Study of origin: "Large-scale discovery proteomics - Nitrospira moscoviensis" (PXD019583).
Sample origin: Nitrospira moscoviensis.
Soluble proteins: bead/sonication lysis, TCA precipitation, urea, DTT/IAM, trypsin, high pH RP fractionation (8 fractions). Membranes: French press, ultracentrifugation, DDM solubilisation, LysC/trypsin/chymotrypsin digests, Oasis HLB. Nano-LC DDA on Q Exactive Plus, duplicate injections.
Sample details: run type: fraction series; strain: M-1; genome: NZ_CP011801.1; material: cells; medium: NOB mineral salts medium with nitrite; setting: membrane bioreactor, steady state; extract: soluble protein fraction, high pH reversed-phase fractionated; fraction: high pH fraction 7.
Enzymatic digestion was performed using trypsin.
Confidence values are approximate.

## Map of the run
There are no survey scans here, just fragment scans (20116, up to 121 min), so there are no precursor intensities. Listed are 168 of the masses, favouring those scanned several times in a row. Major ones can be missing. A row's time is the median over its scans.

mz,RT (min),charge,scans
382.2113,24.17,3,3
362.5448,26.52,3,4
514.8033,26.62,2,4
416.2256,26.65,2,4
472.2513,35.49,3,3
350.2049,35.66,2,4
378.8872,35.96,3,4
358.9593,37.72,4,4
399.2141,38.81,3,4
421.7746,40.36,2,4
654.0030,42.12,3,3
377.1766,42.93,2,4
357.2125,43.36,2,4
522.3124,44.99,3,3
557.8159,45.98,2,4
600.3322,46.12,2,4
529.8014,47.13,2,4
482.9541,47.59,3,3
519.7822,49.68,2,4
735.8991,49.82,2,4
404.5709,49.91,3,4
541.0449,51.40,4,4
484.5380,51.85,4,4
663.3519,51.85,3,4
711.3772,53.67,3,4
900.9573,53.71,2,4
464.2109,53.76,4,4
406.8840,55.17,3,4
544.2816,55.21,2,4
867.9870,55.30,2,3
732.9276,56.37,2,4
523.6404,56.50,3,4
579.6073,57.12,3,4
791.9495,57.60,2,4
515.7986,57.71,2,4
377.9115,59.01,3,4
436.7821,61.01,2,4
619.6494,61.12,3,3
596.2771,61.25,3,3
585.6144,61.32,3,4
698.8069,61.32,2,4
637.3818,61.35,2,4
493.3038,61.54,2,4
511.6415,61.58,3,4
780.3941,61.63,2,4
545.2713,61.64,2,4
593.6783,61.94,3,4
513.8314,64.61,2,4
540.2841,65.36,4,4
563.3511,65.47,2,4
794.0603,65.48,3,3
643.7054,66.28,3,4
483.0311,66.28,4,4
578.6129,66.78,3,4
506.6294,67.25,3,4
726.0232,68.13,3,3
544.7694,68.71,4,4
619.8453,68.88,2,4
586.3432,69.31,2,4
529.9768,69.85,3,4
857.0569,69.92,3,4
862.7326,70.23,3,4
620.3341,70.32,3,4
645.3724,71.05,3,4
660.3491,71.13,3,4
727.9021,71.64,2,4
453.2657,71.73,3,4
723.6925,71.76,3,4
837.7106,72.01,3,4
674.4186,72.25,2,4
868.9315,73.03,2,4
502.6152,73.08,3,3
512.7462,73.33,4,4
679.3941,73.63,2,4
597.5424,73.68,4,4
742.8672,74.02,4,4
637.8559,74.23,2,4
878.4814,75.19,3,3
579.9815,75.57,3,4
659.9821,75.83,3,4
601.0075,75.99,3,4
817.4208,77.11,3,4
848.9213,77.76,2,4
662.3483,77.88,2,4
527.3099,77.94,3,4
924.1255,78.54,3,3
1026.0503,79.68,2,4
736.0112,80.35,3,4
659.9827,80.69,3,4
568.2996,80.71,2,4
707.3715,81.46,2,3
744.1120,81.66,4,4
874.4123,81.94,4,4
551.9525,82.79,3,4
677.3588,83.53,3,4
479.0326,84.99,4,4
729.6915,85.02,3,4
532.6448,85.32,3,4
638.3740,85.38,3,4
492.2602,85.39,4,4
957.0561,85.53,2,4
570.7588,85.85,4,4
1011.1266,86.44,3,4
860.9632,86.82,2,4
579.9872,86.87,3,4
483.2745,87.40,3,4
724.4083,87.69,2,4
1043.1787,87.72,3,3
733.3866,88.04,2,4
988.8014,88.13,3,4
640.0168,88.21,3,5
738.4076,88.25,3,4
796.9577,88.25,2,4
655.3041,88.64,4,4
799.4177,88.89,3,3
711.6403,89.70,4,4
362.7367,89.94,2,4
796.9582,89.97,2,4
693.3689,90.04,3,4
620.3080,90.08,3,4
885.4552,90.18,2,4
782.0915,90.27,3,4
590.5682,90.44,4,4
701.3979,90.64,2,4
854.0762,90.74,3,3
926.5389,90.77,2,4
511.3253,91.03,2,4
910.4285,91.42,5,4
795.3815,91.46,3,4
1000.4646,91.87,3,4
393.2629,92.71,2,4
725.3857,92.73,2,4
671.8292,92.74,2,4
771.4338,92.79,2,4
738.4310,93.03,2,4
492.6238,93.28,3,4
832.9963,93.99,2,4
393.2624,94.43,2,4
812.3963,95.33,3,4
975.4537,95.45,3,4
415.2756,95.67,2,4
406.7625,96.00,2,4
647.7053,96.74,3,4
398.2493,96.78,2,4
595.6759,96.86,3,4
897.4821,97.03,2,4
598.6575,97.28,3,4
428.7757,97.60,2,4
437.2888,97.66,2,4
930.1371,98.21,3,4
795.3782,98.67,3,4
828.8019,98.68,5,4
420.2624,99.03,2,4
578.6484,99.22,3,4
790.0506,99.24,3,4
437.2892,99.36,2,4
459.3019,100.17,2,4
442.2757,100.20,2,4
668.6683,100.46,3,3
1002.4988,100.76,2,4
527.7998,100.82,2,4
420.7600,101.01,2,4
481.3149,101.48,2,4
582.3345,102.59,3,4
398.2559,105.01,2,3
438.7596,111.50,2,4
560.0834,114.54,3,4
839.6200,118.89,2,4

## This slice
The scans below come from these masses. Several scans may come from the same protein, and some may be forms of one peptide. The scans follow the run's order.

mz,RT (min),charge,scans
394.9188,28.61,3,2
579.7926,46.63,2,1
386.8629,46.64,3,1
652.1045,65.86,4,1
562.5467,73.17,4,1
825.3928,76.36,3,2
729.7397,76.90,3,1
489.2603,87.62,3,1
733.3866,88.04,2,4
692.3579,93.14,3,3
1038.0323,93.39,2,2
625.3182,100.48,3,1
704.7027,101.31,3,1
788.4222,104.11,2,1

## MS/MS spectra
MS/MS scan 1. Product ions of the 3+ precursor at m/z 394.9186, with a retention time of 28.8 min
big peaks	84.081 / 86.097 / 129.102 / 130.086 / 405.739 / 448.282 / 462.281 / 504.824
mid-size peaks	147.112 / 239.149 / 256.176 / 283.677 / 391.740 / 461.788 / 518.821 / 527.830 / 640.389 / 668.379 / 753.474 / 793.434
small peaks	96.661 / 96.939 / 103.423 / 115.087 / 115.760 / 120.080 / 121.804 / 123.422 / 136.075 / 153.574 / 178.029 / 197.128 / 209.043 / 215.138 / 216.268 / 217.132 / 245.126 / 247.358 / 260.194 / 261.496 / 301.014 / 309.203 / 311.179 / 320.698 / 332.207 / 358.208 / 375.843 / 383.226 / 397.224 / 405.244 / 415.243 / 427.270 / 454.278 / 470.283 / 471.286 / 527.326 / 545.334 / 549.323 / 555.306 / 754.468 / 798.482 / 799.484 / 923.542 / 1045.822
Peptide: VRPGRPFLIK [99%]
Peak labels:
84.081: K-17 immonium
86.097: L/I immonium
120.080: b2-17^2+
129.102: y1-18
130.086: y1-17
147.112: y1
217.132: int PF-28
239.149: b2-17
245.126: int PF
256.176: b2
260.194: y2
283.677: b5^2+
309.203: y5^2+
311.179: int RPG
332.207: b6^2+
358.208: int PFL
397.224: b7-17^2+
405.739: b7^2+
462.281: b8^2+
518.821: b9^2+
549.323: b5-17

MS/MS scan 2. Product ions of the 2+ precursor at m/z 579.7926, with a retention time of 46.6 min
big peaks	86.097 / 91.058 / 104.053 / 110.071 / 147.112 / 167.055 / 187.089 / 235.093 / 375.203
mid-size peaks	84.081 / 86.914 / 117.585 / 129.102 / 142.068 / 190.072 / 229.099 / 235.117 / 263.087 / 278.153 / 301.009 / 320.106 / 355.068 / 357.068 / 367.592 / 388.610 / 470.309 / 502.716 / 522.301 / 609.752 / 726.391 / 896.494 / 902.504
Peptide: MMGLTLHPMK [99%]
Peak labels:
84.081: K-17 immonium
86.097: L/I immonium
104.053: M immonium
110.071: H immonium
129.102: y1-18
147.112: y1
229.099: int PM
235.093: a2
235.117: int HP
263.087: b2
278.153: y2
320.106: b3
375.203: y3
726.391: y6
896.494: y8

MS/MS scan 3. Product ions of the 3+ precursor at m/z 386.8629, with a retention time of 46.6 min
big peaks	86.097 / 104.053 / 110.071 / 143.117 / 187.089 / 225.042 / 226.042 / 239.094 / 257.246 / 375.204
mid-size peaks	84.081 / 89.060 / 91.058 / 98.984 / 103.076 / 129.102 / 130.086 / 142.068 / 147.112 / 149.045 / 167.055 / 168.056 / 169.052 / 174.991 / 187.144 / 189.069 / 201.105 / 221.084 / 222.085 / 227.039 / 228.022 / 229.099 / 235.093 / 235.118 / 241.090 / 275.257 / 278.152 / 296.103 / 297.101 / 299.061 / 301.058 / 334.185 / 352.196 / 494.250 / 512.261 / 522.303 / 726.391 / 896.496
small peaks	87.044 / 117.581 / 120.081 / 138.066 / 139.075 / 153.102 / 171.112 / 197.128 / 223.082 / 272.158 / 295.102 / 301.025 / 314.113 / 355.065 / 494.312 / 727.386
Same neutral mass as scan 2, in a different charge state and at about the same time. Shared peaks include that scan's y1, y2, y3, y6 and y8.
Peptide: MMGLTLHPMK [99%]
Peak labels:
84.081: K-17 immonium
86.097: L/I immonium
104.053: M immonium
110.071: H immonium
129.102: y1-18
130.086: y1-17
147.112: y1
235.093: a2
272.158: int GLT
278.152: y2
334.185: int TLH-18
352.196: int TLH
375.204: y3
494.250: y4-18
512.261: y4
726.391: y6
896.496: y8

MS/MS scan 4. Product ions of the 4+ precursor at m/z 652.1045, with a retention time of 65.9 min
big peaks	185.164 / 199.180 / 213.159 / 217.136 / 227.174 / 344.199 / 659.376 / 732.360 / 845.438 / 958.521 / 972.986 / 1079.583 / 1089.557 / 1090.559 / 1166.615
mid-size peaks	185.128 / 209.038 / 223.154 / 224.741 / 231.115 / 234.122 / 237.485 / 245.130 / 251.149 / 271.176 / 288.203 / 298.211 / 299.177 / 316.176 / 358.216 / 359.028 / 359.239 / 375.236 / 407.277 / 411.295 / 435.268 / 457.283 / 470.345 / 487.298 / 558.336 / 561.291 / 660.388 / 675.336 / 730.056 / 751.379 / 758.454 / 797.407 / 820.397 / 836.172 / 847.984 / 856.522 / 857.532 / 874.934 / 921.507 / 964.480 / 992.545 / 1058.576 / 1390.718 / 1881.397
Peptide: IIALLHPVSAEASHSSAYVTAQAIR [99%]
Peak labels:
199.180: a2
227.174: b2
271.176: y2-17
288.203: y2
298.211: b3
359.239: y3
411.295: b4
435.268: int ALLH
487.298: y4
558.336: y5
659.376: y6
758.454: y7
874.934: y17^2+
921.507: y8
964.480: y19-17^2+
972.986: y19^2+
992.545: y9
1079.583: y10
1089.557: y21-17^2+
1166.615: y11
1390.718: y13
Probable co-eluting peptide: IVMLLGNADSIR/2 at m/z 651.36, with b2 213.159, b3 344.199, y3 375.236, b4 457.283, y6 675.336, y7 732.360

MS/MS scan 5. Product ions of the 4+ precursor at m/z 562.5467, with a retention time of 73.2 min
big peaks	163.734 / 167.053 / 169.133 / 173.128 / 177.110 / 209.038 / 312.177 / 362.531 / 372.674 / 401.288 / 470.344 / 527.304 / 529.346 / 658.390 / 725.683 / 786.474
Peptide: ESDHALHQTLESLKEQILR [60%]; something else [40%]
Peak labels:
401.288: y3
529.346: y4
658.390: y5
786.474: y6

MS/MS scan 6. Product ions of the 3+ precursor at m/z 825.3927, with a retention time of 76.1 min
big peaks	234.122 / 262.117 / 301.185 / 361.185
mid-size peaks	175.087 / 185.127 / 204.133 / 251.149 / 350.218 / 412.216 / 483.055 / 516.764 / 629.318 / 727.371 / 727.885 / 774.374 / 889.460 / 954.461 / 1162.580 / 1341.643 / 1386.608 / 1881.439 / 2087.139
Peptide: NFVVGAGNQFAHAAC(+57.02)MAVAEQPGK [60%]; something else [40%]
Peak labels:
204.133: y2
234.122: a2
262.117: b2
301.185: y3
361.185: b3
412.216: y4-17
629.318: y6

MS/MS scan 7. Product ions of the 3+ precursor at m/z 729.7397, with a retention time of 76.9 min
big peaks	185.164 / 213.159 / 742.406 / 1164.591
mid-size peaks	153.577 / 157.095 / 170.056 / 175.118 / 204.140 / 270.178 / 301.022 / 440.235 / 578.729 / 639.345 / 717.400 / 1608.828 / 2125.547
Peptide: IVVGGQSLGVIGEVHPEVLER [90%]
Peak labels:
157.095: int VG
175.118: y1
185.164: a2
213.159: b2
270.178: int LGV
440.235: y7^2+
639.345: y11^2+
717.400: y13^2+
742.406: y6
1164.591: y10

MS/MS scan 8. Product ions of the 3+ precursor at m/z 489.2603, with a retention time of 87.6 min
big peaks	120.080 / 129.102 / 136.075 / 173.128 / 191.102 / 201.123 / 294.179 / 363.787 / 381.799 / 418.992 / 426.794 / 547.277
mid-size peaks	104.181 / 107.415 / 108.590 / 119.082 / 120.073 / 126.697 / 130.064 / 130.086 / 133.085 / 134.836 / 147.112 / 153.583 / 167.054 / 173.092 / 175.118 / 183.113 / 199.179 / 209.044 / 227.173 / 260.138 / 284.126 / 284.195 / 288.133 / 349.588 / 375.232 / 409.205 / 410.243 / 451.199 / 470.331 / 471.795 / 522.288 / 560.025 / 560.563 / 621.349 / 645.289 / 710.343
Peptide: TWYPPVTVIDFK [99%]
Peak labels:
120.080: F immonium
129.102: y1-18
130.086: y1-17
136.075: Y immonium
147.112: y1
260.138: a2
288.133: b2
294.179: y2
409.205: y3
451.199: b3
522.288: y4
621.349: y5

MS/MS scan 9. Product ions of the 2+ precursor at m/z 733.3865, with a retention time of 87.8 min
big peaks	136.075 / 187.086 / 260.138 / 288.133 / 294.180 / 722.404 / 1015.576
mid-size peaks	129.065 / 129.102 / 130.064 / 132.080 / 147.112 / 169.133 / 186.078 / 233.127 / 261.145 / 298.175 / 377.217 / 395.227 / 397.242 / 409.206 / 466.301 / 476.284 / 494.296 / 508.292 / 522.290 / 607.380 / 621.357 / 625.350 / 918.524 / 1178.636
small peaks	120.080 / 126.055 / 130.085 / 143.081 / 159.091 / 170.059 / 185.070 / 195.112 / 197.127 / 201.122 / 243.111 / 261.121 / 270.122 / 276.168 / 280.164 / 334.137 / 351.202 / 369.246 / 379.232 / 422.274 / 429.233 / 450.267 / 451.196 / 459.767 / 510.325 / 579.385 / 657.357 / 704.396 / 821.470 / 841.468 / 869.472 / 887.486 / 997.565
Same neutral mass as scan 8, at another charge and at about the same time. Recurring here: that scan's b2, b3, y1, y2, y3, y4 and y5.
Peptide: TWYPPVTVIDFK [99%]
Peak labels:
120.080: F immonium
129.102: y1-18
130.085: y1-17
136.075: Y immonium
147.112: y1
159.091: W immonium
169.133: int PV-28
195.112: int PP
197.127: int PV
201.122: int VT
233.127: int YP-28
260.138: a2
261.121: int YP
270.122: b2-18
276.168: y2-18
280.164: int PVT-18
288.133: b2
294.180: y2
298.175: int PVT
395.227: int PPVT
397.242: int PVTV
409.206: y3
429.233: int TVID
451.196: b3
459.767: y8^2+
494.296: int PPVTV
508.292: y9^2+
510.325: int PVTVI
522.290: y4
607.380: int PPVTVI
621.357: y5
625.350: int PVTVID
704.396: y6-18
722.404: y6
821.470: y7
918.524: y8
997.565: y9-18
1015.576: y9
1178.636: y10

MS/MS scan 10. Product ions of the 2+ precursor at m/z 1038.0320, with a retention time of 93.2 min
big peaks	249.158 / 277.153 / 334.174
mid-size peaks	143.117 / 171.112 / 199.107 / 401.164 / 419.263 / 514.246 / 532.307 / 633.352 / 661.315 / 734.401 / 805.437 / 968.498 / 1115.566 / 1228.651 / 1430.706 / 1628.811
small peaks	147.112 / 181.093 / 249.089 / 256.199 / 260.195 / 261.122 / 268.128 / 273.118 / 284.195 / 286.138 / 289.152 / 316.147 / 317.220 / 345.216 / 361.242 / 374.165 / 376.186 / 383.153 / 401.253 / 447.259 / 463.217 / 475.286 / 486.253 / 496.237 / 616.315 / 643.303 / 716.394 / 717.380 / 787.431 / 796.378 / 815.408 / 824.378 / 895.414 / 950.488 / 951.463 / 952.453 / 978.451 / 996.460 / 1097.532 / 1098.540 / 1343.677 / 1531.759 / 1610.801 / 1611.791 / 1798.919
Peptide: YIGIPTSDLFYATTGNTLK [99%]
Peak labels:
143.117: int IG-28
147.112: y1
171.112: int IG
199.107: int PT
249.158: a2
260.195: y2
268.128: int PTS-18
273.118: int TGN
277.153: b2
284.195: int IGI
286.138: int PTS
316.147: int SDL
334.174: b3
361.242: y3
374.165: int TTGN
376.186: int DLF
401.164: int PTSD
419.263: a4
447.259: b4
463.217: int SDLF
475.286: y4
514.246: int PTSDL
532.307: y5
633.352: y6
661.315: int PTSDLF
716.394: y7-18
717.380: y7-17
734.401: y7
787.431: y8-18
805.437: y8
950.488: y9-18
968.498: y9
1098.540: y10-17
1115.566: y10
1228.651: y11
1343.677: y12
1430.706: y13
1531.759: y14
1610.801: y15-18
1611.791: y15-17
1628.811: y15
1798.919: y17

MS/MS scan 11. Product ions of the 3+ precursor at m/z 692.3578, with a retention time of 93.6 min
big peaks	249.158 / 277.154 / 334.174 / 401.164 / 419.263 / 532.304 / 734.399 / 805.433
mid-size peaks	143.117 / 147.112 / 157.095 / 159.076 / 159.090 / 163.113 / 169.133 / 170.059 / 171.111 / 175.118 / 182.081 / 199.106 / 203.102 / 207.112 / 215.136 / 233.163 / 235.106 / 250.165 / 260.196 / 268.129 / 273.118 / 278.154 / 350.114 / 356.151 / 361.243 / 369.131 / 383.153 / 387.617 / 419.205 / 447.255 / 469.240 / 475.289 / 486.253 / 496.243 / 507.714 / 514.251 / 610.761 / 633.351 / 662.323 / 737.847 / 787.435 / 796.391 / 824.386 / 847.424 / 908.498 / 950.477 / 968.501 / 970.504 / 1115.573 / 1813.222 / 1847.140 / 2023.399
Same neutral mass as scan 10, at another charge and at about the same time. Shared peaks include that scan's y3, y4, y5, y6, y7, y8, y9 and y10.
Peptide: YIGIPTSDLFYATTGNTLK [99%]
Peak labels:
143.117: int IG-28
147.112: y1
159.076: int TG
171.111: int IG
199.106: int PT
203.102: int TT
207.112: int YA-28
215.136: int TL
235.106: int YA
249.158: a2
260.196: y2
273.118: int TGN
277.154: b2
334.174: b3
361.243: y3
401.164: int PTSD
419.263: a4
447.255: b4
475.289: y4
514.251: int PTSDL
532.304: y5
633.351: y6
734.399: y7
787.435: y8-18
805.433: y8
847.424: b8
950.477: y9-18
968.501: y9
1115.573: y10

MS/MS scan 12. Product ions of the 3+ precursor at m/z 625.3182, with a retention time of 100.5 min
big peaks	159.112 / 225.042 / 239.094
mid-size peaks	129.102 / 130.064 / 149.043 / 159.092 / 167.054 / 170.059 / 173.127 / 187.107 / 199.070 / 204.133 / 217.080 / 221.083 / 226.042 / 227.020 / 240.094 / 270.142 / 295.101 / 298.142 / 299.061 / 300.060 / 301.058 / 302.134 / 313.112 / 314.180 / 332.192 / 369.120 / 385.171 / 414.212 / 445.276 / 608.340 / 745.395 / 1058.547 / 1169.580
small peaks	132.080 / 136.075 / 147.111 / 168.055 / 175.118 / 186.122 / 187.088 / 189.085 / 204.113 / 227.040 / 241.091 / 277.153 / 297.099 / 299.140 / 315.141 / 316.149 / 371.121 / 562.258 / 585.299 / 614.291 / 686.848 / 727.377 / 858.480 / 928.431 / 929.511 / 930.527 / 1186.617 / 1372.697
Peptide: SVDTVWQEALHYIQGK [99%]
Peak labels:
129.102: y1-18
136.075: Y immonium
147.111: y1
159.092: W immonium
159.112: a2
186.122: y2-18
187.107: b2
204.133: y2
302.134: b3
314.180: y3-18
316.149: int VDT
332.192: y3
385.171: b4-18
414.212: int VWQ
445.276: y4
585.299: y10-17^2+
608.340: y5
686.848: y11^2+
727.377: y12-18^2+
745.395: y6
858.480: y7
929.511: y8
1058.547: y9
1169.580: y10-17
1186.617: y10
1372.697: y11

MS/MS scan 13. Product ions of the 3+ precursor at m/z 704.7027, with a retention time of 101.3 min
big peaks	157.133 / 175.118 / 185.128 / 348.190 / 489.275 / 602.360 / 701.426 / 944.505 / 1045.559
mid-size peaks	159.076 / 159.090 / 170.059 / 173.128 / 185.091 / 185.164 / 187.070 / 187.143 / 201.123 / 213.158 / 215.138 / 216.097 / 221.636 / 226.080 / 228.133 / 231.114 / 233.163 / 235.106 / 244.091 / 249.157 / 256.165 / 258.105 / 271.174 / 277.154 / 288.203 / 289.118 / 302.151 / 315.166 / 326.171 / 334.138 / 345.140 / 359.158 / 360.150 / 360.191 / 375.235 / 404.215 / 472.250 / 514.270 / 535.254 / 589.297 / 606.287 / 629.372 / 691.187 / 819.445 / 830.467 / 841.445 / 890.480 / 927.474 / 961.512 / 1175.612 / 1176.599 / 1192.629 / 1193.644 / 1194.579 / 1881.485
Peptide: IAYLTTEQFTNEVINSIR [99%]
Peak labels:
157.133: a2
173.128: int SI-28
175.118: y1
185.128: b2
185.164: int VI-28
187.143: int LT-28
201.123: int SI
213.158: int VI
215.138: int LT
216.097: int TN
226.080: int NE-18
228.133: int IN
235.106: int AY
244.091: int NE
249.157: int YL-28
258.105: int EQ
271.174: y2-17
277.154: int YL
288.203: y2
315.166: int INS
345.140: int TNE
348.190: b3
359.158: int TEQ
375.235: y3
472.250: y4-17
489.275: y4
602.360: y5
701.426: y6
830.467: y7
927.474: y8-17
944.505: y8
1045.559: y9
1175.612: y10-17
1192.629: y10
Probable co-eluting peptide: DAFIAALVAMGAEK/2 at m/z 703.87, with b2 187.070, b3 334.138, y4 404.215, y5 535.254, b6 589.297, y6 606.287

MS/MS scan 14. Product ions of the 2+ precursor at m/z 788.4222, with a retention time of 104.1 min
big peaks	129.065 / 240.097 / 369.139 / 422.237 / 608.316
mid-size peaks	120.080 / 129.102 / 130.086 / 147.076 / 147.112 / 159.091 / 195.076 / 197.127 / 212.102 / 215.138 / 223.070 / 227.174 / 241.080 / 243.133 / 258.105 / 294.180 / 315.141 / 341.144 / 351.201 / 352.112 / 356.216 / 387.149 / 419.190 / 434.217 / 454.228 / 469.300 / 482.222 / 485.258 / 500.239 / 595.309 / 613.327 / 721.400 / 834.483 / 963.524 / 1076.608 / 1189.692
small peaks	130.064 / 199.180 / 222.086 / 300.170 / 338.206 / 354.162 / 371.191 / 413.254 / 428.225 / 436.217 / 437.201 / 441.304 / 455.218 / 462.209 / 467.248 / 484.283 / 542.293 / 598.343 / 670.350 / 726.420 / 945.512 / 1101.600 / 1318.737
Peptide: EQEILELIWAGFK [99%]
Peak labels:
120.080: F immonium
129.065: int AG
129.102: y1-18
130.086: y1-17
147.112: y1
159.091: W immonium
199.180: int IL-28
215.138: int EI-28
227.174: int IL
240.097: b2-18
241.080: b2-17
243.133: int EI
258.105: b2
294.180: y2
300.170: int IW
315.141: int WAG
338.206: int EIL-18
351.201: y3
356.216: int EIL
369.139: b3-18
371.191: int QEI
387.149: b3
413.254: int LIW
422.237: y4
428.225: int IWAG
462.209: int WAGF
469.300: int ILEL
482.222: b4-18
485.258: int EILE
542.293: int ELIW
595.309: b5-18
608.316: y5
721.400: y6
834.483: y7
945.512: y8-18
963.524: y8
1076.608: y9
1189.692: y10
1318.737: y11

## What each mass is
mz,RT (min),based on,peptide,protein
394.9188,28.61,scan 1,VRPGRPFLIK,EfeO-type cupredoxin-like domain-containing protein (A0A0K2GIV1)
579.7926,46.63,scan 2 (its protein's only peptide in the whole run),MMGLTLHPMK,glnB (rests on one peptide)
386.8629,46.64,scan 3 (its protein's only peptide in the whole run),MMGLTLHPMK,glnB (rests on one peptide)
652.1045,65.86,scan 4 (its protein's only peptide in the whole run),IIALLHPVSAEASHSSAYVTAQAIR,"Putative P-loop guanosine triphosphatase, CobW-like (A0A0K2GFW2) (rests on one peptide)"
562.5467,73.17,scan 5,ESDHALHQTLESLKEQILR (uncertain),"dnaA, if the peptide is right"
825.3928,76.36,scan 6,NFVVGAGNQFAHAAC(+57.02)MAVAEQPGK (uncertain),"dnaA, if the peptide is right"
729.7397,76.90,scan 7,IVVGGQSLGVIGEVHPEVLER,pheT
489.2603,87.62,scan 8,TWYPPVTVIDFK,EfeO-type cupredoxin-like domain-containing protein (A0A0K2GIV1)
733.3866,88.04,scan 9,TWYPPVTVIDFK,EfeO-type cupredoxin-like domain-containing protein (A0A0K2GIV1)
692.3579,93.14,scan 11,YIGIPTSDLFYATTGNTLK,EfeO-type cupredoxin-like domain-containing protein (A0A0K2GIV1)
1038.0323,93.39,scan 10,YIGIPTSDLFYATTGNTLK,EfeO-type cupredoxin-like domain-containing protein (A0A0K2GIV1)
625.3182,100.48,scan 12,SVDTVWQEALHYIQGK,dnaA
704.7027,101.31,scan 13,IAYLTTEQFTNEVINSIR,dnaA
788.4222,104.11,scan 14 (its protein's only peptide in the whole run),EQEILELIWAGFK,"Transcriptional regulator, LuxR family (A0A0K2GIR6) (rests on one peptide)"

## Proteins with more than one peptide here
- Scans 1, 8, 9, 10 and 11: 3 peptides of EfeO-type cupredoxin-like domain-containing protein (NITMOv2_4492, A0A0K2GIV1). These scans cover residues 64-85 and 123-141 of its 159 residues.
- Scans 12 and 13: 2 peptides of Chromosomal replication initiator protein DnaA (dnaA, A0A0K2G696). These scans cover residues 2-17 and 177-194 of its 447 residues. Scans 5 and 6 may belong here too.